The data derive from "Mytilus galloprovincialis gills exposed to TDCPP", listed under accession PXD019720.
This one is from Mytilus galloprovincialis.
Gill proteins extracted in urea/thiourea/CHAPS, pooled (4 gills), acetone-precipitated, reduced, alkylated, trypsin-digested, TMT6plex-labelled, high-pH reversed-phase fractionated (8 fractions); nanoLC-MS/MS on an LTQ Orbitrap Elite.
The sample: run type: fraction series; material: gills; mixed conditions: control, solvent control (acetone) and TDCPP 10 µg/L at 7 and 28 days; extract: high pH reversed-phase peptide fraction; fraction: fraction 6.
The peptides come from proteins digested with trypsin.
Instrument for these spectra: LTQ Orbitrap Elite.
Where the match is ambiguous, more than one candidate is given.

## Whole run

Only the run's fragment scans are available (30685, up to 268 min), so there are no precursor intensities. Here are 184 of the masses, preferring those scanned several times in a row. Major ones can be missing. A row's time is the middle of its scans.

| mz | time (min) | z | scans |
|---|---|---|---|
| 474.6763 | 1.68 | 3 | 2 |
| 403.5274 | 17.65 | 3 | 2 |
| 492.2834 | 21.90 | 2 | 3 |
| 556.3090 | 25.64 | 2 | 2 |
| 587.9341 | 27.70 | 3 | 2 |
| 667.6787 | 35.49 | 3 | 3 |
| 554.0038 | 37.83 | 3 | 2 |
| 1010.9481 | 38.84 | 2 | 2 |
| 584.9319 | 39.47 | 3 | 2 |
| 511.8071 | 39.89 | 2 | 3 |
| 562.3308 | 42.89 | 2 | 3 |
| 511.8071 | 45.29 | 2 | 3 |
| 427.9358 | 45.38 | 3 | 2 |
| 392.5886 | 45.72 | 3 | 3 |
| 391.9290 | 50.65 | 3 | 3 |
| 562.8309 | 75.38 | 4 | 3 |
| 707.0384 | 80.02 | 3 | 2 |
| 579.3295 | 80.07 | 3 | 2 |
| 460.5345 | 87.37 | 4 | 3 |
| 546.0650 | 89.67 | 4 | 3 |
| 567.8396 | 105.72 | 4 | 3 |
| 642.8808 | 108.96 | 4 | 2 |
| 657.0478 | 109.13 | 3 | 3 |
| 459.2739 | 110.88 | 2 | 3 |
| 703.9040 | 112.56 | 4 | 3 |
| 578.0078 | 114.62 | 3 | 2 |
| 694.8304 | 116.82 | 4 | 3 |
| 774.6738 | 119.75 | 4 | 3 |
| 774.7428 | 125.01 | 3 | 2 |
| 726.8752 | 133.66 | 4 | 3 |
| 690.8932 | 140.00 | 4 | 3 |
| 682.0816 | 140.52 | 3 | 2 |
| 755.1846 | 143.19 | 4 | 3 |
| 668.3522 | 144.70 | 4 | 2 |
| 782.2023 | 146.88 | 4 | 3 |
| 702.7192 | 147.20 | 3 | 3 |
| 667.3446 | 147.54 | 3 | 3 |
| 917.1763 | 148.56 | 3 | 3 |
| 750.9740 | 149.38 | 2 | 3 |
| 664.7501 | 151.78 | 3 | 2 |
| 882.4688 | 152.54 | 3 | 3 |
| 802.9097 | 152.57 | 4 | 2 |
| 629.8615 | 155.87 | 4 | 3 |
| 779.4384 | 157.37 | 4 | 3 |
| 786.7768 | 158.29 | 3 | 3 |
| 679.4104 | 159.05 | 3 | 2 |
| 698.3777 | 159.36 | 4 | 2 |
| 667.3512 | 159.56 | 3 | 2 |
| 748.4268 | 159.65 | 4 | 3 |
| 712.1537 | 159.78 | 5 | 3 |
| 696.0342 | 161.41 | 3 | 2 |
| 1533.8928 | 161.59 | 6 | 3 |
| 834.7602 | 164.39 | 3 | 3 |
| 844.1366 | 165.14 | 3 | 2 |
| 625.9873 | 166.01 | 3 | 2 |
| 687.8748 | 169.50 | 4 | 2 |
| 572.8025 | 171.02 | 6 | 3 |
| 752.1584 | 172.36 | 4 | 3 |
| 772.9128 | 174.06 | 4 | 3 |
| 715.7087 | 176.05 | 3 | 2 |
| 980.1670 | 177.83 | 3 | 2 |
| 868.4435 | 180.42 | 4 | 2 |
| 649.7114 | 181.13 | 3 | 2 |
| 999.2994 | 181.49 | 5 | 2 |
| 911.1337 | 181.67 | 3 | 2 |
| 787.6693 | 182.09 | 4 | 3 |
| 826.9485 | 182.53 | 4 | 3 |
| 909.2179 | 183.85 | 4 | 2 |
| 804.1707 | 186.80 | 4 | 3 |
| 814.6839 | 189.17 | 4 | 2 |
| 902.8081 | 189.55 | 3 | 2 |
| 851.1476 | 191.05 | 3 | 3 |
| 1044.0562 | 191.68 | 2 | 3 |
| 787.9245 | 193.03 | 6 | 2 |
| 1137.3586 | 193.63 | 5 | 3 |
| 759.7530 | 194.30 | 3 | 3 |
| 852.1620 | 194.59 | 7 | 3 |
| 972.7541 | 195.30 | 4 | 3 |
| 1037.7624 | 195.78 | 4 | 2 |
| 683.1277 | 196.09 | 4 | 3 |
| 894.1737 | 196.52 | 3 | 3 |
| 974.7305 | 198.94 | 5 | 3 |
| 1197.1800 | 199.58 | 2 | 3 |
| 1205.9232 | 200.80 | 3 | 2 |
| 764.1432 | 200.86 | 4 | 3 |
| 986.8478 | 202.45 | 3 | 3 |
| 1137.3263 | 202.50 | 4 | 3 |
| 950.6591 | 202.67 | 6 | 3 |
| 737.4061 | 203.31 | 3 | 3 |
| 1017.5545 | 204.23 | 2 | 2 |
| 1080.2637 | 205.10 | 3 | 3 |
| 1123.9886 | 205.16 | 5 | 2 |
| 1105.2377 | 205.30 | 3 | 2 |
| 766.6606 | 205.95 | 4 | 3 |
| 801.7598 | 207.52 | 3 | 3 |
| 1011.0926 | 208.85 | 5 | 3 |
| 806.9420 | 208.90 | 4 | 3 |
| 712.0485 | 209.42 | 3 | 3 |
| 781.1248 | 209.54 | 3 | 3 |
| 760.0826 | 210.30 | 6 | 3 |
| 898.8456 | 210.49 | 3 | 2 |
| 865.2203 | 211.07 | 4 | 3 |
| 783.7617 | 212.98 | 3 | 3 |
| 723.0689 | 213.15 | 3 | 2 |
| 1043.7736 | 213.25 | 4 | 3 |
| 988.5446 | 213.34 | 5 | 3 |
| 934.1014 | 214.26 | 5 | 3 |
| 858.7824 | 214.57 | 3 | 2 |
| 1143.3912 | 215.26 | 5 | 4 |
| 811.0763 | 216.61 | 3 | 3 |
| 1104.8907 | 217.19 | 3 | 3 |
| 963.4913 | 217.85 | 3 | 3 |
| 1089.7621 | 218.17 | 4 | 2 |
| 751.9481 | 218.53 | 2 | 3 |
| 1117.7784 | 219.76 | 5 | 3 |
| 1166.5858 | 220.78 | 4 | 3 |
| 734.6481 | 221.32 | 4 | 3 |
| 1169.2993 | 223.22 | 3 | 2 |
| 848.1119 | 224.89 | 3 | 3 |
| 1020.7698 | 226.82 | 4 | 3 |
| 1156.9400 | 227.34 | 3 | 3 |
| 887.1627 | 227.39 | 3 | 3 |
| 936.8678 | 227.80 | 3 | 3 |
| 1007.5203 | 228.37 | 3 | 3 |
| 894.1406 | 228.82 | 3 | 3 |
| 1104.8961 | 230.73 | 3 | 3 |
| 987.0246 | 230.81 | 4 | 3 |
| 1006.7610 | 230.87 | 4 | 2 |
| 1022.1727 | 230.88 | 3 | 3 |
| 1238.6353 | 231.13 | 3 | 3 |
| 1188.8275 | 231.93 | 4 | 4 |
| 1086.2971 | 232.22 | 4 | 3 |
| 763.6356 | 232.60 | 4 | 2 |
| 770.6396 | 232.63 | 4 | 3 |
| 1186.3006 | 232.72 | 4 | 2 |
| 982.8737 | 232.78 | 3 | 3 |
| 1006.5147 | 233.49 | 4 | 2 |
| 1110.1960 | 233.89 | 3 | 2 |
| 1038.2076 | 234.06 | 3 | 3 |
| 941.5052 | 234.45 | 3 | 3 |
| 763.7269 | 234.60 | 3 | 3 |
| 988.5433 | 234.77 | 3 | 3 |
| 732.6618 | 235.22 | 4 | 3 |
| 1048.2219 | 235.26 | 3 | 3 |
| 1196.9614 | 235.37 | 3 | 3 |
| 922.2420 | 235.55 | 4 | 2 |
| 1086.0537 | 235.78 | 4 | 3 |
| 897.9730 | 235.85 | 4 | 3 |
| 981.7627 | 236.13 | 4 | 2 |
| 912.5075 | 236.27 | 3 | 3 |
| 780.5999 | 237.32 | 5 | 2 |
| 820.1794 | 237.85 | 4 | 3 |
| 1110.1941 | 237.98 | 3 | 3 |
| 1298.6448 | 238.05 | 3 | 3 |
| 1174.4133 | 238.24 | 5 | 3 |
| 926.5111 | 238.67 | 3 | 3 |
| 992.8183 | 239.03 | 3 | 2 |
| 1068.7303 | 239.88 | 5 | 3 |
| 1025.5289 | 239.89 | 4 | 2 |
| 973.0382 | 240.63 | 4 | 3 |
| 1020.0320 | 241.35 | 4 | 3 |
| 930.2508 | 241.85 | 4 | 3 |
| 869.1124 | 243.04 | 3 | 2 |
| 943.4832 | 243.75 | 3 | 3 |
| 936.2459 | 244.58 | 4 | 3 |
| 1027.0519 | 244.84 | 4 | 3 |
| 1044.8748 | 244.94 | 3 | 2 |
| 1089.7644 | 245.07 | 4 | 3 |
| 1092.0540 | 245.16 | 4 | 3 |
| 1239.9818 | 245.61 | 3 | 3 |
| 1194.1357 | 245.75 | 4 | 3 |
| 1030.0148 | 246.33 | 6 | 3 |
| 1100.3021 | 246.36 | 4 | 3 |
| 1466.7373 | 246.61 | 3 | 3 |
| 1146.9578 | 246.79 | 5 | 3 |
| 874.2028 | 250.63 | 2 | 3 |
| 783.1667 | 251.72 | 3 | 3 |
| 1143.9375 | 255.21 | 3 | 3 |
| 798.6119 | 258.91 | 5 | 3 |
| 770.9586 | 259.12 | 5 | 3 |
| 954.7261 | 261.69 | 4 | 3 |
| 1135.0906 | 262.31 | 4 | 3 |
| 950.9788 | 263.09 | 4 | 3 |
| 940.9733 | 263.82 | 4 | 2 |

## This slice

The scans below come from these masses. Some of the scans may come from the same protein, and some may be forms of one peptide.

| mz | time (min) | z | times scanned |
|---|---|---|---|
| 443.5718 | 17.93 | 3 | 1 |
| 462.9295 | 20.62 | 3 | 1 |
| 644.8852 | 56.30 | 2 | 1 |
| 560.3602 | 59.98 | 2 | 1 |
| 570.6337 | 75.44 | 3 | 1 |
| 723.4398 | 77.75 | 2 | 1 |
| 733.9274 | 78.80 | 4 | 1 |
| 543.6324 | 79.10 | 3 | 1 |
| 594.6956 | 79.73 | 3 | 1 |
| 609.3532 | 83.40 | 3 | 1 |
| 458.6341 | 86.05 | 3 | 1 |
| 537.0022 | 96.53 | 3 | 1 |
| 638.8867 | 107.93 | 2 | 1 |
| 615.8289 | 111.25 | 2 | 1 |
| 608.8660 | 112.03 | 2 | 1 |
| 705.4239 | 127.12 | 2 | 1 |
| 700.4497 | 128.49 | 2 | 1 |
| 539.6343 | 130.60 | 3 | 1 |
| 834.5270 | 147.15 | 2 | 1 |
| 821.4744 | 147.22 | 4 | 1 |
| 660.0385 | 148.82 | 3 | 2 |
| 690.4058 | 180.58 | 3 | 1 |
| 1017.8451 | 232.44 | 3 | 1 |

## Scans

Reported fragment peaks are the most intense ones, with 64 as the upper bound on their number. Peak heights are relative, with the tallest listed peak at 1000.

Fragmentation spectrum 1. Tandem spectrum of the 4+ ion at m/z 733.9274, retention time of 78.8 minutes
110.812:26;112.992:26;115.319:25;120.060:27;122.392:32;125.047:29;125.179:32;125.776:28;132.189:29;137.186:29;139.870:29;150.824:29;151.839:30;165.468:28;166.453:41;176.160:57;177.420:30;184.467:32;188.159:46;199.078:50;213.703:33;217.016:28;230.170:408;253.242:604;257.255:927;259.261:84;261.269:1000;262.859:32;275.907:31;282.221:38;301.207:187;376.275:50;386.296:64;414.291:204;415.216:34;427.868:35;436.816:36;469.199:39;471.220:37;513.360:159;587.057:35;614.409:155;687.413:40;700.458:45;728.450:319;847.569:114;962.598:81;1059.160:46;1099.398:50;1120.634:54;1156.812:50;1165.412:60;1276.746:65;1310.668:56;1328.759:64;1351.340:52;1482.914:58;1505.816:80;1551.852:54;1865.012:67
Possible peptides: {"(+229.16)-AIVTNPSGTK(+229.16)NDTNVDNK(+229.16)K(+229.16)": "very high"}
Protein: Calponin-homology (CH) domain-containing protein (MGAL_10B092334B, A0A8B6CDM1)
Interpreted peaks: cleaved tag = 230.170, b1 = 301.207, y1 = 376.275, a2 = 386.296, b2 = 414.291, b3 = 513.360, b4 = 614.409, a5 = 700.458, b5 = 728.450, y3 = 847.569, y4 = 962.598, y7 = 1276.746, y9 = 1505.816

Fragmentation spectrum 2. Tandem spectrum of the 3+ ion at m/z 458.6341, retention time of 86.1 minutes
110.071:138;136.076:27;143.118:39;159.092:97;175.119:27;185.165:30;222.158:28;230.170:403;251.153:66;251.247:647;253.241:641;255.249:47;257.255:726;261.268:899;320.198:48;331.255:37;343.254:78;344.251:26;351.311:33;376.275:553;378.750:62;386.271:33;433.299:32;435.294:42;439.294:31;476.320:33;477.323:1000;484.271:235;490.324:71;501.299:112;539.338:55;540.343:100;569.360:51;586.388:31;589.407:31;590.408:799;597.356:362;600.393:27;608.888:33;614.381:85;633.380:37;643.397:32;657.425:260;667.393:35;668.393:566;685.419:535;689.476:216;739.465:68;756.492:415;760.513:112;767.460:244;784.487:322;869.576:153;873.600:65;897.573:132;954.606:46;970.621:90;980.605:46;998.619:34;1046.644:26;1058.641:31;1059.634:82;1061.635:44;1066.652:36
Possible peptides: {"(+229.16)-RDIAVLTK(+229.16)": "very high"}
Protein: Calponin-homology (CH) domain-containing protein (MGAL_10B092334B, A0A8B6CDM1)
Interpreted peaks: cleaved tag = 230.170, b2^2 = 251.153, y1 = 376.275, b1 = 386.271, y2 = 477.323, b2-NH3 = 484.271, b2 = 501.299, a3 = 586.388, y3 = 590.408, b3-NH3 = 597.356, b3 = 614.381, a4 = 657.425, b4-NH3 = 668.393, b4 = 685.419, y4 = 689.476, a5 = 756.492, y5 = 760.513, b5-NH3 = 767.460, b5 = 784.487, a6 = 869.576, y6 = 873.600, b6 = 897.573, y7-H2O = 970.621, b7-H2O = 980.605, b7 = 998.619

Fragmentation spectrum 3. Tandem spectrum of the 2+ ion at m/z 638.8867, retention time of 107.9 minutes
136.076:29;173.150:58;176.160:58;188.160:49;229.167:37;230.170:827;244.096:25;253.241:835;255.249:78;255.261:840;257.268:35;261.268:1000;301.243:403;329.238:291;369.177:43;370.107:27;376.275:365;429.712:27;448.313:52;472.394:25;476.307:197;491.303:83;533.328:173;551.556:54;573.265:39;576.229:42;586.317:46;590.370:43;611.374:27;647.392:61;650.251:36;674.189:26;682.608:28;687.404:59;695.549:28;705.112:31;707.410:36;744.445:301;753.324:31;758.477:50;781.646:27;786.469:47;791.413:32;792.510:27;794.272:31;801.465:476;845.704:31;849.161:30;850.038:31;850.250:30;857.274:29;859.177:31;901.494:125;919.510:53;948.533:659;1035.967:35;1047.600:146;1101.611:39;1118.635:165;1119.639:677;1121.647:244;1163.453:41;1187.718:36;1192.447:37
Possible peptides: {"(+229.16)-VFGPGVDK(+229.16)": "very high"}
Protein: Calponin-homology (CH) domain-containing protein (MGAL_10B092334B, A0A8B6CDM1)
Interpreted peaks: cleaved tag = 230.170, a1 = 301.243, b1 = 329.238, int. PGVD = 369.177, y1 = 376.275, a2 = 448.313, b2 = 476.307, y2 = 491.303, b3 = 533.328, y3 = 590.370, y4 = 647.392, b5 = 687.404, y5 = 744.445, a6 = 758.477, b6 = 786.469, y6 = 801.465, b7 = 901.494, y7 = 948.533

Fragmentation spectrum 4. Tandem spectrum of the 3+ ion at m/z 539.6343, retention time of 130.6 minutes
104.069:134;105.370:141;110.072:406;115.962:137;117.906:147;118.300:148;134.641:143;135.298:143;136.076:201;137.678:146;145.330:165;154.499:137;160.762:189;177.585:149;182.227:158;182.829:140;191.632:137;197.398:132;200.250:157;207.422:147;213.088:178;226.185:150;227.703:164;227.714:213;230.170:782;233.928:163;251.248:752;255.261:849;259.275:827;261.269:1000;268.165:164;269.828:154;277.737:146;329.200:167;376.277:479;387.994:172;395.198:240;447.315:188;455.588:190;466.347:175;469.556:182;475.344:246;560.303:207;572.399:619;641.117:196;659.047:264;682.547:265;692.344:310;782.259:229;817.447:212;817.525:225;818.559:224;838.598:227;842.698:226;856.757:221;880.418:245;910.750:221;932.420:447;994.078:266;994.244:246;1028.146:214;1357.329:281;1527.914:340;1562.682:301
Possible peptides: {"(+229.16)-WGSC(+57.02)PDIPVK(+229.16)": "high"}
Protein: Apolipoprotein D (MGAL_10B070863, A0A8B6E124)
Interpreted peaks: cleaved tag = 230.170, y1 = 376.277, y2 = 475.344, b3 = 560.303, y3 = 572.399, b6 = 932.420

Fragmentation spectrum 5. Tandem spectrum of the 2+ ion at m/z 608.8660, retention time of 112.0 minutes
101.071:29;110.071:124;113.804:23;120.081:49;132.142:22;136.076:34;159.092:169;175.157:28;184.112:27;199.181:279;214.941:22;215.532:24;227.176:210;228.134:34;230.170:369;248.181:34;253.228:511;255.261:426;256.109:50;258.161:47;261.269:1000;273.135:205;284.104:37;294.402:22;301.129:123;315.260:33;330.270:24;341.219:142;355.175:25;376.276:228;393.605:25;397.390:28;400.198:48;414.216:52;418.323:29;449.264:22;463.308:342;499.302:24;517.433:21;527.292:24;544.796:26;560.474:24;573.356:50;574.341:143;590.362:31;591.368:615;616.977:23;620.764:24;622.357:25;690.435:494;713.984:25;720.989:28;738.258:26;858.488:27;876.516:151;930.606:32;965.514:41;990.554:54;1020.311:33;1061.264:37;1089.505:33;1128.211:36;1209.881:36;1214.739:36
Possible peptides: {"LLNWVQSK(+229.16)": "very high"}
Protein: Calponin-homology (CH) domain-containing protein (MGAL_10B092334B, A0A8B6CDM1)
Interpreted peaks: imm Q = 101.071, imm W = 159.092, a2 = 199.181, b2 = 227.176, int. LN = 228.134, cleaved tag = 230.170, int. NW-CO = 273.135, int. NW = 301.129, b3 = 341.219, y1 = 376.276, int. NWV = 400.198, int. LNW = 414.216, y2 = 463.308, y3-H2O = 573.356, y3-NH3 = 574.341, y3 = 591.368, y4 = 690.435, y5 = 876.516, y6 = 990.554

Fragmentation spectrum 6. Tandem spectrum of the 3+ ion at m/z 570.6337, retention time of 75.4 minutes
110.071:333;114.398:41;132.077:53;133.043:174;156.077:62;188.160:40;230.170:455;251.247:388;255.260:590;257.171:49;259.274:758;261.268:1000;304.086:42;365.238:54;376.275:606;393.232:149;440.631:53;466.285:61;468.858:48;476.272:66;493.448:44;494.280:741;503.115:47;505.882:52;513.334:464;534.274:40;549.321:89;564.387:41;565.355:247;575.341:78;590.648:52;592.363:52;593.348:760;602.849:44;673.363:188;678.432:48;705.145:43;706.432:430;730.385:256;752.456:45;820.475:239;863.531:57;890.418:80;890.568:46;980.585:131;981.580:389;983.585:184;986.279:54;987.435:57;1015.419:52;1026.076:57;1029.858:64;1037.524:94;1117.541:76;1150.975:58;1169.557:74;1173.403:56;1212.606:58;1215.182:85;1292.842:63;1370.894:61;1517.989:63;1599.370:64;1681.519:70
Possible peptides: no reliable match

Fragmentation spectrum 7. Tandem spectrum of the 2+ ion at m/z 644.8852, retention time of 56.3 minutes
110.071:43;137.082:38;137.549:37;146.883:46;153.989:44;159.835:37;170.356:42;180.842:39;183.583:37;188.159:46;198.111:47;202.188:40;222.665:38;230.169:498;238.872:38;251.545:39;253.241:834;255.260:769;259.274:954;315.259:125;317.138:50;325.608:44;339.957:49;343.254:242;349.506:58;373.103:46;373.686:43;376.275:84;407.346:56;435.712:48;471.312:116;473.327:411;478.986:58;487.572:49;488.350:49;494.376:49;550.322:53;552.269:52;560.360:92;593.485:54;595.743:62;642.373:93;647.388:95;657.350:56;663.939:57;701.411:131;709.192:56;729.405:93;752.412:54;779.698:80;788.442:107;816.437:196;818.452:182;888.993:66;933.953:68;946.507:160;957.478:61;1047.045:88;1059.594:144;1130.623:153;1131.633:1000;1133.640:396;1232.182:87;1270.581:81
Possible peptides: {"(+229.16)-LQGNSSPK(+229.16)": "very high"}
Protein: VWFD domain-containing protein (MGAL_10B075027, A0A8B6DL53)
Interpreted peaks: cleaved tag = 230.169, a1 = 315.259, b1 = 343.254, y1 = 376.275, b2 = 471.312, y2 = 473.327, y3 = 560.360, b4 = 642.373, y4 = 647.388, a5 = 701.411, b5 = 729.405, a6 = 788.442, b6 = 816.437, y6 = 818.452, y7 = 946.507

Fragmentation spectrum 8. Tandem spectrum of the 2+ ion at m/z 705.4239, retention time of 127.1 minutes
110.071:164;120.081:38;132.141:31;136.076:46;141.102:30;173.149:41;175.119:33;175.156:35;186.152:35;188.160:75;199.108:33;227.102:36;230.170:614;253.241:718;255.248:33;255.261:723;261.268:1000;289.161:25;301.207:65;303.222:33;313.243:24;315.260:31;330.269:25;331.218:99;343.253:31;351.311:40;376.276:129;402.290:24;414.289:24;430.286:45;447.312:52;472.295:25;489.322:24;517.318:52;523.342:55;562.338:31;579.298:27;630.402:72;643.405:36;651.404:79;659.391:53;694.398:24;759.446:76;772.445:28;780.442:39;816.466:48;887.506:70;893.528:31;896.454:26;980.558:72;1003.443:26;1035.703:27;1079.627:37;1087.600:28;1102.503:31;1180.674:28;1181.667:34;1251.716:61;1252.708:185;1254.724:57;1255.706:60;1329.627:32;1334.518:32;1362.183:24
Possible peptides: {"(+229.16)-TVSLEGAFK(+229.16)": "very high"}
Protein: VWFD domain-containing protein (MGAL_10B075027, A0A8B6DL53)
Interpreted peaks: imm F = 120.081, cleaved tag = 230.170, a1 = 303.222, b1 = 331.218, y1 = 376.276, a2 = 402.290, b2 = 430.286, a3 = 489.322, b3 = 517.318, y2 = 523.342, b4 = 630.402, y4 = 651.404, b5 = 759.446, y5 = 780.442, b6 = 816.466, b7 = 887.506, y6 = 893.528, y7 = 980.558, y8 = 1079.627

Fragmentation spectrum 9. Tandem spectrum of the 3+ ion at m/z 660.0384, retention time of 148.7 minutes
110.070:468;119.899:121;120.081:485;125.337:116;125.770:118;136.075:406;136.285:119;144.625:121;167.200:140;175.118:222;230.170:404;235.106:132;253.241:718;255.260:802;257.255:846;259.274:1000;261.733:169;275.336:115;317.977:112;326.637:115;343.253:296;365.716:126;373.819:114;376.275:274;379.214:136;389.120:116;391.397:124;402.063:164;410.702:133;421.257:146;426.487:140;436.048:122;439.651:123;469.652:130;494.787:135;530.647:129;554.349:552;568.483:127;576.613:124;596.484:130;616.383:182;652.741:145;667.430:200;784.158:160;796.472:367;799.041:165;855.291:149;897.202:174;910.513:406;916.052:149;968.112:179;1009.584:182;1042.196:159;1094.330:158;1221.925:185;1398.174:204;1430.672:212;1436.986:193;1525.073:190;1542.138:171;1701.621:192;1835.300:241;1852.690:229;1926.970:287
Possible peptides: {"(+229.16)-IPNIENVGFSTSNK(+229.16)": "very high"}
Protein: VWFD domain-containing protein (MGAL_10B075027, A0A8B6DL53)
Interpreted peaks: imm F = 120.081, cleaved tag = 230.170, b1 = 343.253, y1 = 376.275, b3 = 554.349, b4 = 667.430, b5 = 796.472, b6 = 910.513, b7 = 1009.584

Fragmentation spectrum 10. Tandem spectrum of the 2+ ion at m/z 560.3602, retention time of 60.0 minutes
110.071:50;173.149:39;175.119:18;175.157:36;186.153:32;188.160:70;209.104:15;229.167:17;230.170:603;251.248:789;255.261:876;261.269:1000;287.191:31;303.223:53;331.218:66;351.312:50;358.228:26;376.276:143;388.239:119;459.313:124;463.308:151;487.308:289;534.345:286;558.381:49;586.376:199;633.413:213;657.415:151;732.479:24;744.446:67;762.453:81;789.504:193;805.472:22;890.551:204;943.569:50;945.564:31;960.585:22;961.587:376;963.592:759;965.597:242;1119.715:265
Possible peptides: {"(+229.16)-TGVVASK(+229.16)": "very high"}
Protein: Calponin-homology (CH) domain-containing protein (MGAL_10B092334B, A0A8B6CDM1)
Interpreted peaks: cleaved tag = 230.170, a1 = 303.223, b1 = 331.218, y5-NH3^2 = 358.228, y1 = 376.276, b2 = 388.239, a3 = 459.313, y2 = 463.308, b3 = 487.308, y3 = 534.345, a4 = 558.381, b4 = 586.376, y4 = 633.413, b5 = 657.415, y5 = 732.479, b6 = 744.446, y6 = 789.504, parent = 1119.715

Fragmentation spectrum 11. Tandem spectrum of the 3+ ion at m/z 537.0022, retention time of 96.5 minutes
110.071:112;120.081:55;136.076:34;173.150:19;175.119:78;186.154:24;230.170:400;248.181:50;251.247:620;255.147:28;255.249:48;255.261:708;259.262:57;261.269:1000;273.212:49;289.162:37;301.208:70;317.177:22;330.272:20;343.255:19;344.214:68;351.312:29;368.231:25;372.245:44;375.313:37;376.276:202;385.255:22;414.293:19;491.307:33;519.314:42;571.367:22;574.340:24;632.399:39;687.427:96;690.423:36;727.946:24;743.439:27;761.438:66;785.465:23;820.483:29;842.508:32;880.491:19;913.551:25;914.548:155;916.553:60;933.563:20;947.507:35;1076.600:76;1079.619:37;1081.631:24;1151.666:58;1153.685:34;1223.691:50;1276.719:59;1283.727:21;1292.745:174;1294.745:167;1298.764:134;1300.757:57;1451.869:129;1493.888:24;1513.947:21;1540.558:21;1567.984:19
Possible peptides: {"(+229.16)-AAFLEK(+229.16)DK(+229.16)": "high"}
Protein: ubiquitinyl hydrolase 1 (MGAL_10B076172, A0A8B6BPP0)
Interpreted peaks: imm F = 120.081, cleaved tag = 230.170, a1 = 273.212, b1 = 301.208, b2 = 372.245, y1 = 376.276, y2 = 491.307, b3 = 519.314, b4 = 632.399, b5-H2O = 743.439, b5 = 761.438

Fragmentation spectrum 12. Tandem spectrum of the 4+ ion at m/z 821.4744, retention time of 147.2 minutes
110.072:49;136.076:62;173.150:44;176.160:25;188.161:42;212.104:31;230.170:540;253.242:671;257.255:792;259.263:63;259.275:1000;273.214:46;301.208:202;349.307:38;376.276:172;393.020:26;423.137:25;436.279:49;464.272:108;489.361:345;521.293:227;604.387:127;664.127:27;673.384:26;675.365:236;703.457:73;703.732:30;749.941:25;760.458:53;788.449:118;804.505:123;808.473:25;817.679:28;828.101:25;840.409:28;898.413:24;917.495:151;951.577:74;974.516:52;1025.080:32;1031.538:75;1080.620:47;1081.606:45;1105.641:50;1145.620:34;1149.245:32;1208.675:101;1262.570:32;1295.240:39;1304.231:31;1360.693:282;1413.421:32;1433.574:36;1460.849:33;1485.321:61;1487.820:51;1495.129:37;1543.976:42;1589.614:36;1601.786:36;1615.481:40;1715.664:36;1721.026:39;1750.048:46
Possible peptides: {"(+229.16)-AYGPGLEGGITDK(+229.16)K(+229.16)QEFTVDIK(+229.16)": "very high"}
Protein: Calponin-homology (CH) domain-containing protein (MGAL_10B092334B, A0A8B6CDM1)
Interpreted peaks: imm Y = 136.076, int. GPG = 212.104, cleaved tag = 230.170, a1 = 273.214, b1 = 301.208, y1 = 376.276, a2 = 436.279, b2 = 464.272, y2 = 489.361, b3 = 521.293, y3 = 604.387, b5 = 675.365, y4 = 703.457, a6 = 760.458, b6 = 788.449, y5 = 804.505, b7 = 917.495, y6 = 951.577, b8 = 974.516, b9 = 1031.538, y7 = 1080.620, y8 = 1208.675, b12 = 1360.693

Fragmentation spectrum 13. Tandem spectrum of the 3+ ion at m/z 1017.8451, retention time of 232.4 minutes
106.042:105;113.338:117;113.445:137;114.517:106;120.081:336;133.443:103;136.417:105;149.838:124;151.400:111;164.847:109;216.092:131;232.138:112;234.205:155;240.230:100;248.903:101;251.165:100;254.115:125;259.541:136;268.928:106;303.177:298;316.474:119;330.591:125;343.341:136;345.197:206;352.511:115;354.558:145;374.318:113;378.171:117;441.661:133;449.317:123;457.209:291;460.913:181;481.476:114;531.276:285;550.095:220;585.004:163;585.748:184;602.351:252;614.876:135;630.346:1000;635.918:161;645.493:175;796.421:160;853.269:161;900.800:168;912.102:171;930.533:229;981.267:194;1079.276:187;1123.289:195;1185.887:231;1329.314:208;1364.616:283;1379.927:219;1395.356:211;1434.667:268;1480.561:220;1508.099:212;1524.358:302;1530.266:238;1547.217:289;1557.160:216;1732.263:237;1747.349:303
Possible peptides: {"(+229.16)-DWVPPFDTFALVAGDQHFITFDQR": "low"}
Protein: VWFD domain-containing protein (MGAL_10B075027, A0A8B6DL53), if the peptide is right
Interpreted peaks: imm F = 120.081, y2 = 303.177, b1 = 345.197, int. PPFD = 457.209, b2 = 531.276, a3 = 602.351, b3 = 630.346, y12 = 1434.667

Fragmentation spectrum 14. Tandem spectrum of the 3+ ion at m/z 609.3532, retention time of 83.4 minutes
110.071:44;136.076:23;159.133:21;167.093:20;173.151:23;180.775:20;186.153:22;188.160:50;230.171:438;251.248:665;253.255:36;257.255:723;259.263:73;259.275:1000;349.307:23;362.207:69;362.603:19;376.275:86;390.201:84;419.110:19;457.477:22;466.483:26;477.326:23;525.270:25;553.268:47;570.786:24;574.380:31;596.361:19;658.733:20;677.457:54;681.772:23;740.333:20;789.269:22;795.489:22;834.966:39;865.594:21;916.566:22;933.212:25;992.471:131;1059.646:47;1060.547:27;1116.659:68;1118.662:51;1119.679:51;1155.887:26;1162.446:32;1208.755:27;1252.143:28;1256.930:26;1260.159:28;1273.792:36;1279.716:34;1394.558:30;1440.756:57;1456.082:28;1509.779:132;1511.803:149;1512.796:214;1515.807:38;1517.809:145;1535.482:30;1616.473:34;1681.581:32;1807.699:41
Possible peptides: {"(+229.16)-C(+57.02)YGPGLDK(+229.16)TK(+229.16)": "high"}
Protein: Calponin-homology (CH) domain-containing protein (MGAL_10B092334B, A0A8B6CDM1)
Interpreted peaks: imm Y = 136.076, cleaved tag = 230.171, a1 = 362.207, y1 = 376.275, b1 = 390.201, y2 = 477.326, a2 = 525.270, b2 = 553.268, b7 = 992.471, y8 = 1273.792

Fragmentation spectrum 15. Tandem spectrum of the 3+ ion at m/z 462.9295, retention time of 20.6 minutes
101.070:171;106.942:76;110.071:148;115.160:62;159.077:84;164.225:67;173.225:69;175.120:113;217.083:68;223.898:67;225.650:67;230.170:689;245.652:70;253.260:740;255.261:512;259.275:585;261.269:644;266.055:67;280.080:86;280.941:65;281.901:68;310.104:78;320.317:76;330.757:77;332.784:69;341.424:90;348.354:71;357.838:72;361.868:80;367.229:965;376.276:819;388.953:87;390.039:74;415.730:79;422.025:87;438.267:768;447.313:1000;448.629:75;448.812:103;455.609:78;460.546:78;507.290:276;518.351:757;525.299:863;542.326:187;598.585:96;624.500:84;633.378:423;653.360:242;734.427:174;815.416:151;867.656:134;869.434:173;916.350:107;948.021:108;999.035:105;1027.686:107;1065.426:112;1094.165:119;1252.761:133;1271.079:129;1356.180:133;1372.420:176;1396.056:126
Possible peptides: {"(+229.16)-HASQTDAAK(+229.16)": "very high"}
Protein: Cortactin (MGAL_10B060792, A0A8B6BP95)
Interpreted peaks: imm Q = 101.070, imm H = 110.071, int. AS = 159.077, int. TD = 217.083, cleaved tag = 230.170, b1 = 367.229, y1 = 376.276, b2 = 438.267, y2 = 447.313, b3-H2O = 507.290, y3 = 518.351, b3 = 525.299, y4 = 633.378, b4 = 653.360, y5 = 734.427, b6 = 869.434

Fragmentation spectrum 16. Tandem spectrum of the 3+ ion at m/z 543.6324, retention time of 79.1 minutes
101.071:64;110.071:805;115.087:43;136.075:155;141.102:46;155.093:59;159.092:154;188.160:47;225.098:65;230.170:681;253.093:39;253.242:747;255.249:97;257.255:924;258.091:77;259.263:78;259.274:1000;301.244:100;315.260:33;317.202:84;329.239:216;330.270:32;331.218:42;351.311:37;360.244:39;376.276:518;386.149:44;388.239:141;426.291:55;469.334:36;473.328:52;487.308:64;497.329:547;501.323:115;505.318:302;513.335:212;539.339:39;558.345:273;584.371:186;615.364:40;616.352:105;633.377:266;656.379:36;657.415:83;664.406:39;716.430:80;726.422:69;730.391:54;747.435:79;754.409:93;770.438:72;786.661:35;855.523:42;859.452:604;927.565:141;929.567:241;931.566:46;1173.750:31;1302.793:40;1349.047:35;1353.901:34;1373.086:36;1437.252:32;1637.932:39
Possible peptides: {"(+229.16)-SALGWDHQEK(+229.16)": "very high"}
Protein: Cortactin (MGAL_10B060792, A0A8B6BP95)
Interpreted peaks: imm Q = 101.071, imm H = 110.071, imm W = 159.092, cleaved tag = 230.170, b1 = 317.202, a2 = 360.244, y1 = 376.276, b2 = 388.239, a3 = 473.328, y2-H2O = 487.308, b3 = 501.323, y2 = 505.318, b4 = 558.345, y3-H2O = 615.364, y3-NH3 = 616.352, y3 = 633.377, y4 = 770.438, b6 = 859.452
Likely co-fragmented peptide: (+229.16)-VPAPC(+57.02)QYAHK(+229.16), 3+, precursor 543.64. Ions: b2 = 426.291, b3 = 497.329, y2 = 513.335, y3 = 584.371, y4 = 747.435, b5 = 754.409

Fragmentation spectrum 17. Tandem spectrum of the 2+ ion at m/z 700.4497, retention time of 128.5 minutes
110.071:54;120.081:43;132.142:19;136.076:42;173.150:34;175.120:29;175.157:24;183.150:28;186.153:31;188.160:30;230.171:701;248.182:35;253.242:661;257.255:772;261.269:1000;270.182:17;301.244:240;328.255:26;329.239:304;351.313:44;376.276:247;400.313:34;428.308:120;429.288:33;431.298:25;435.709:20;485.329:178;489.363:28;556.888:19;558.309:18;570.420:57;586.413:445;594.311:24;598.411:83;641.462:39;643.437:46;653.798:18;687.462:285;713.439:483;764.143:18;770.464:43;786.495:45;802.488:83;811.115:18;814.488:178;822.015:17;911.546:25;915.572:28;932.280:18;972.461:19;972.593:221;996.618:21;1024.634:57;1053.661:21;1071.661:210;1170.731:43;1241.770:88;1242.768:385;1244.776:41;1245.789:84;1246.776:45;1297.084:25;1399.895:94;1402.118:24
Possible peptides: {"(+229.16)-VVGLDTPIK(+229.16)": "very high"}
Protein: Calponin-homology (CH) domain-containing protein (MGAL_10B092334B, A0A8B6CDM1)
Interpreted peaks: cleaved tag = 230.171, int. VGL = 270.182, a1 = 301.244, b1 = 329.239, y1 = 376.276, a2 = 400.313, b2 = 428.308, b3 = 485.329, y2 = 489.363, a4 = 570.420, y3 = 586.413, b4 = 598.411, y4 = 687.462, b5 = 713.439, a6 = 786.495, y5 = 802.488, b6 = 814.488, b7 = 911.546, y6 = 915.572, y7 = 972.593, b8 = 1024.634, y8-H2O = 1053.661, y8 = 1071.661, parent = 1399.895

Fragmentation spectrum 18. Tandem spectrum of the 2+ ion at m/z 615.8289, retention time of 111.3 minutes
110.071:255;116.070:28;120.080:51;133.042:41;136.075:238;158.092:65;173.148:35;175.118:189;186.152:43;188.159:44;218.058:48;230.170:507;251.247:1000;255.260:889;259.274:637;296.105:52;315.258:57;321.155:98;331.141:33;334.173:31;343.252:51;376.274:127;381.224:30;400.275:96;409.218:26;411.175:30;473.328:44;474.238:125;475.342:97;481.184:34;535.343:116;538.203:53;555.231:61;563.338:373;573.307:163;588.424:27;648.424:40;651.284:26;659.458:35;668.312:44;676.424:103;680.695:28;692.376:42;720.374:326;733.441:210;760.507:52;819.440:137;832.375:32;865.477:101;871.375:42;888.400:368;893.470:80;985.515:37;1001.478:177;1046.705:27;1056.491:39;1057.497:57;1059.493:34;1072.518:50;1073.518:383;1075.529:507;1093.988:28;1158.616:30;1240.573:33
Possible peptides: {"(+229.16)-LGYIGC(+57.02)YR": "very high"}
Protein: Uncharacterized protein (MGAL_10B087351, A0A8B6F008)
Interpreted peaks: imm C(cam) = 133.042, imm Y = 136.075, y1-NH3 = 158.092, y1 = 175.118, cleaved tag = 230.170, a1 = 315.258, y2-NH3 = 321.155, int. IGC(+57.02) = 331.141, int. GYI = 334.173, b1 = 343.252, b2 = 400.275, y3-NH3 = 481.184, a3 = 535.343, y4-NH3 = 538.203, y4 = 555.231, b3 = 563.338, a4 = 648.424, y5-NH3 = 651.284, y5 = 668.312, b4 = 676.424, b5 = 733.441, a6 = 865.477, y7-NH3 = 871.375, y7 = 888.400, b6 = 893.470
Likely co-fragmented peptide: (+229.16)-EDVFVHQTAIVK(+229.16), 3+, precursor 615.36. Ions: y1 = 376.274, b2 = 474.238, y2 = 475.342, b3 = 573.307, y3 = 588.424, y4 = 659.458, b4 = 720.374, y5 = 760.507, b5 = 819.440

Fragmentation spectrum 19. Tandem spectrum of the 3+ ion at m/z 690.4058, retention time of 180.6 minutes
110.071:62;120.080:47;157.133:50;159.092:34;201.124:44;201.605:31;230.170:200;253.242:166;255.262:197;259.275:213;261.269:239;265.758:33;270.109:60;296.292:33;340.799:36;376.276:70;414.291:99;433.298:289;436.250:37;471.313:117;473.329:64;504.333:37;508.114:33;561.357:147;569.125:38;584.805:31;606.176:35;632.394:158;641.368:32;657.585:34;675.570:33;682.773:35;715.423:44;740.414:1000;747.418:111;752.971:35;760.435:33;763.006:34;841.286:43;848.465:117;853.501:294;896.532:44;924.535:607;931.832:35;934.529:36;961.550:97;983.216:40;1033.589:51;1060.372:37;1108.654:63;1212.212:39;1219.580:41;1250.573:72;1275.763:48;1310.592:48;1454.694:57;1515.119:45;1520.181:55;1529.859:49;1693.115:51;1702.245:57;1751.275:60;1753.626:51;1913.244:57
Possible peptides: {"(+229.16)-LAGPGDIAIALTDAQGK(+229.16)": "very high"}
Protein: Calponin-homology (CH) domain-containing protein (MGAL_10B092334B, A0A8B6CDM1)
Interpreted peaks: cleaved tag = 230.170, int. PGD = 270.109, y1 = 376.276, b2 = 414.291, y2 = 433.298, b3 = 471.313, y3 = 561.357, y4 = 632.394, b6 = 740.414, y5 = 747.418, y6 = 848.465, b7 = 853.501, b8 = 924.535, y7 = 961.550, b10 = 1108.654

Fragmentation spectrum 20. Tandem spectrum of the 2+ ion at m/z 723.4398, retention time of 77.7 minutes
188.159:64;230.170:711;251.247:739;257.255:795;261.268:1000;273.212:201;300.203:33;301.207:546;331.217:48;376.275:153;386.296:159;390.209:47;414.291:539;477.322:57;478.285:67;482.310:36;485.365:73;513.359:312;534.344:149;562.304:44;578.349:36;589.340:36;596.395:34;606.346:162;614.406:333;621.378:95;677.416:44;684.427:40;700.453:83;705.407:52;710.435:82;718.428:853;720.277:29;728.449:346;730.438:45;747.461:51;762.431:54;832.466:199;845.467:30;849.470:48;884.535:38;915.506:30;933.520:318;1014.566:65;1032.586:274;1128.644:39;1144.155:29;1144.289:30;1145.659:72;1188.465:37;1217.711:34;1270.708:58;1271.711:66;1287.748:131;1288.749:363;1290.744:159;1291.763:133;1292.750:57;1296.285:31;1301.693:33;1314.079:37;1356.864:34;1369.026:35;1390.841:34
Compared with scan 1, this peptide measures about 1486.82 Da lighter. Shared peaks include scan 1's b1, b2, b3, b4, b5 and y1.
Possible peptides: {"(+229.16)-AIVTNPSGTK(+229.16)": "very high"}
Protein: Calponin-homology (CH) domain-containing protein (MGAL_10B092334B, A0A8B6CDM1)
Interpreted peaks: cleaved tag = 230.170, a1 = 273.212, b1 = 301.207, y1 = 376.275, a2 = 386.296, b2 = 414.291, y2 = 477.322, a3 = 485.365, b3 = 513.359, y3 = 534.344, b4-H2O = 596.395, b4 = 614.406, y4 = 621.378, a5 = 700.453, b5-H2O = 710.435, y5 = 718.428, b5 = 728.449, y6 = 832.466, y7-H2O = 915.506, y7 = 933.520, y8 = 1032.586, y9-NH3 = 1128.644

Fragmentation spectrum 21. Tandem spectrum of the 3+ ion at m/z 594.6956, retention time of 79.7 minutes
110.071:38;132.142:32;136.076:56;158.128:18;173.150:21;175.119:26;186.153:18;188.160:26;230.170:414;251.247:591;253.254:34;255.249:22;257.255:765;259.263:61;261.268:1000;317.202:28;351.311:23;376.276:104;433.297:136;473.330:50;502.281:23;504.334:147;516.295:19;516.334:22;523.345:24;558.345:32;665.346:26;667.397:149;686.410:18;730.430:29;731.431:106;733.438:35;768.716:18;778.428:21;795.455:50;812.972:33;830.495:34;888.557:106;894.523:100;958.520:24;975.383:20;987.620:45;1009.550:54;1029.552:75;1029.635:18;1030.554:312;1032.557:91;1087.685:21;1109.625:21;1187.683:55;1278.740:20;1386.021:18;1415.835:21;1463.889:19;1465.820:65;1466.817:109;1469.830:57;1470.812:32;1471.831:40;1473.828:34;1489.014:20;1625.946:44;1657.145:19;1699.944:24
Possible peptides: {"(+229.16)-SK(+229.16)VDVQYAGK(+229.16)": "very high"}
Protein: Calponin-homology (CH) domain-containing protein (MGAL_10B092334B, A0A8B6CDM1)
Interpreted peaks: imm Y = 136.076, cleaved tag = 230.170, b1 = 317.202, y1 = 376.276, y2 = 433.297, y3 = 504.334, b6^2 = 558.345, y4 = 667.397, y9^2 = 733.438, y5-NH3 = 778.428, y5 = 795.455, b4 = 888.557, y6 = 894.523, b5 = 987.620, y7 = 1009.550, b7 = 1278.740

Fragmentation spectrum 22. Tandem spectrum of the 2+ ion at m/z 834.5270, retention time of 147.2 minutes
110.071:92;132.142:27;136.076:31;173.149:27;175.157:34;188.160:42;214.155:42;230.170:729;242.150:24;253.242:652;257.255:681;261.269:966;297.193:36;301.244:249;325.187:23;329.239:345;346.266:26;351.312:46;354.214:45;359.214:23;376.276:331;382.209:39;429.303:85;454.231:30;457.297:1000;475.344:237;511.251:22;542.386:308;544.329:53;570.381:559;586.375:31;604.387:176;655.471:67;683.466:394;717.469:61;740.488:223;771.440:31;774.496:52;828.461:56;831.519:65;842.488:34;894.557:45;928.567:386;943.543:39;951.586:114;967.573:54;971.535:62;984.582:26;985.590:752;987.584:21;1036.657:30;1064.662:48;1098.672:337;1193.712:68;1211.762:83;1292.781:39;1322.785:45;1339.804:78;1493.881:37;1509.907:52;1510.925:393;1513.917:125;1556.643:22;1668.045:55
Possible peptides: {"(+229.16)-VQIIGPGGIEVK(+229.16)": "very high"}
Protein: Calponin-homology (CH) domain-containing protein (MGAL_10B092334B, A0A8B6CDM1)
Interpreted peaks: int. QI-CO = 214.155, cleaved tag = 230.170, int. QI = 242.150, a1 = 301.244, int. IGPG = 325.187, b1 = 329.239, y1 = 376.276, a2 = 429.303, int. PGGIE = 454.231, b2 = 457.297, y2 = 475.344, a3 = 542.386, b3 = 570.381, y3-H2O = 586.375, y3 = 604.387, a4 = 655.471, b4 = 683.466, y4 = 717.469, b5 = 740.488, y5 = 774.496, y6 = 831.519, b7 = 894.557, y7 = 928.567, b8 = 951.586, y8-H2O = 967.573, y8 = 985.590, b9 = 1064.662, y9 = 1098.672, b10 = 1193.712, y10 = 1211.762, b11 = 1292.781, y11-NH3 = 1322.785, y11 = 1339.804, parent = 1668.045

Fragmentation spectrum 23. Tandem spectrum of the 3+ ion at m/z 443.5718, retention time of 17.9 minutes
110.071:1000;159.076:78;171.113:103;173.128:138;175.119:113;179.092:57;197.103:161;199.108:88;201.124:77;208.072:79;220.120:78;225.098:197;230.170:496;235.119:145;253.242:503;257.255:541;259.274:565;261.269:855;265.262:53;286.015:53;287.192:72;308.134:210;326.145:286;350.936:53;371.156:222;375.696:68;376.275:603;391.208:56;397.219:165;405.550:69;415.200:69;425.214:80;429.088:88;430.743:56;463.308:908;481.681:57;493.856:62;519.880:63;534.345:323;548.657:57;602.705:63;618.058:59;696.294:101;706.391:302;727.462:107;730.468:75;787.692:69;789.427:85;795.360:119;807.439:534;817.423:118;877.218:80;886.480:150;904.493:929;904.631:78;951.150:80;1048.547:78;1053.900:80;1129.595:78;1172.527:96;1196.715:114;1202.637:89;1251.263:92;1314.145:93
Possible peptides: {"VTSHPTGDASK(+229.16)": "very high"}
Protein: Calponin-homology (CH) domain-containing protein (MGAL_10B092334B, A0A8B6CDM1)
Interpreted peaks: imm H = 110.071, int. TG = 159.076, int. PT-CO = 171.113, a2 = 173.128, int. SH-CO = 197.103, int. PT = 199.108, b2 = 201.124, int. SH = 225.098, cleaved tag = 230.170, int. HP = 235.119, int. TSH-H2O = 308.134, int. TSH = 326.145, int. PTGD = 371.156, y1 = 376.275, a4 = 397.219, b4 = 425.214, y2 = 463.308, y3 = 534.345, y5 = 706.391, y6-H2O = 789.427, b8 = 795.360, y6 = 807.439, y7-H2O = 886.480, y7 = 904.493

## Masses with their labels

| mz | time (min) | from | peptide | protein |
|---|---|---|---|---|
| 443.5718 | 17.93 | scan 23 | VTSHPTGDASK(+229.16) | Calponin-homology (CH) domain-containing protein (A0A8B6CDM1) |
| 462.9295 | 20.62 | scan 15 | (+229.16)-HASQTDAAK(+229.16) | Cortactin (A0A8B6BP95) |
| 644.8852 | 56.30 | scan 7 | (+229.16)-LQGNSSPK(+229.16) | VWFD domain-containing protein (A0A8B6DL53) |
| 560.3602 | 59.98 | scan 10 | (+229.16)-TGVVASK(+229.16) | Calponin-homology (CH) domain-containing protein (A0A8B6CDM1) |
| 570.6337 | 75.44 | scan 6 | no label | - |
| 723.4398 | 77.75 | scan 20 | (+229.16)-AIVTNPSGTK(+229.16) | Calponin-homology (CH) domain-containing protein (A0A8B6CDM1) |
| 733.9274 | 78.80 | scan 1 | (+229.16)-AIVTNPSGTK(+229.16)NDTNVDNK(+229.16)K(+229.16) | Calponin-homology (CH) domain-containing protein (A0A8B6CDM1) |
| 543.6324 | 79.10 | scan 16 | (+229.16)-SALGWDHQEK(+229.16) | Cortactin (A0A8B6BP95) |
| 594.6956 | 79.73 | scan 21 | (+229.16)-SK(+229.16)VDVQYAGK(+229.16) | Calponin-homology (CH) domain-containing protein (A0A8B6CDM1) |
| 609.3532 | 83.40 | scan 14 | (+229.16)-C(+57.02)YGPGLDK(+229.16)TK(+229.16) | Calponin-homology (CH) domain-containing protein (A0A8B6CDM1) |
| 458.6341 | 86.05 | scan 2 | (+229.16)-RDIAVLTK(+229.16) | Calponin-homology (CH) domain-containing protein (A0A8B6CDM1) |
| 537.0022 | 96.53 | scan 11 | (+229.16)-AAFLEK(+229.16)DK(+229.16) | ubiquitinyl hydrolase 1 (A0A8B6BPP0) |
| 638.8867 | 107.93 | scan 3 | (+229.16)-VFGPGVDK(+229.16) | Calponin-homology (CH) domain-containing protein (A0A8B6CDM1) |
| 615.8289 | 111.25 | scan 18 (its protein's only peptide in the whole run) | (+229.16)-LGYIGC(+57.02)YR | Uncharacterized protein (A0A8B6F008) (rests on one peptide) |
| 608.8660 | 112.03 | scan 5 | LLNWVQSK(+229.16) | Calponin-homology (CH) domain-containing protein (A0A8B6CDM1) |
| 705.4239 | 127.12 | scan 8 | (+229.16)-TVSLEGAFK(+229.16) | VWFD domain-containing protein (A0A8B6DL53) |
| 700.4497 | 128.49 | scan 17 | (+229.16)-VVGLDTPIK(+229.16) | Calponin-homology (CH) domain-containing protein (A0A8B6CDM1) |
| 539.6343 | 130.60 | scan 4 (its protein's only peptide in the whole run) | (+229.16)-WGSC(+57.02)PDIPVK(+229.16) | Apolipoprotein D (A0A8B6E124) (rests on one peptide) |
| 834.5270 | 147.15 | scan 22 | (+229.16)-VQIIGPGGIEVK(+229.16) | Calponin-homology (CH) domain-containing protein (A0A8B6CDM1) |
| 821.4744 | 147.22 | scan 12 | (+229.16)-AYGPGLEGGITDK(+229.16)K(+229.16)QEFTVDIK(+229.16) | Calponin-homology (CH) domain-containing protein (A0A8B6CDM1) |
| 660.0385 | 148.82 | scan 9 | (+229.16)-IPNIENVGFSTSNK(+229.16) | VWFD domain-containing protein (A0A8B6DL53) |
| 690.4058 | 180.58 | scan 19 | (+229.16)-LAGPGDIAIALTDAQGK(+229.16) | Calponin-homology (CH) domain-containing protein (A0A8B6CDM1) |
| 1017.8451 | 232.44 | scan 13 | (+229.16)-DWVPPFDTFALVAGDQHFITFDQR (uncertain) | VWFD domain-containing protein (A0A8B6DL53), if the peptide is right |

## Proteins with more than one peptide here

- Scans 1, 2, 3, 5, 10, 12, 14, 17, 19, 20, 21, 22 and 23: 13 peptides of Calponin-homology (CH) domain-containing protein (MGAL_10B092334B, A0A8B6CDM1). These scans cover residues 22-29, 244-250, 371-382, 652-668, 725-733, 928-935, 1391-1398, 1426-1444, 1491-1512, 1584-1593, 1651-1660 and 1765-1775 of its 2730 residues.
- Scans 7, 8 and 9: 3 peptides of VWFD domain-containing protein (MGAL_10B075027, A0A8B6DL53). These scans cover residues 106-119, 285-293 and 1473-1480 of its 1621 residues. Scan 13 may belong here too.
- Scans 15 and 16: 2 peptides of Cortactin (MGAL_10B060792, A0A8B6BP95). These scans cover residues 209-217 and 381-390 of its 723 residues.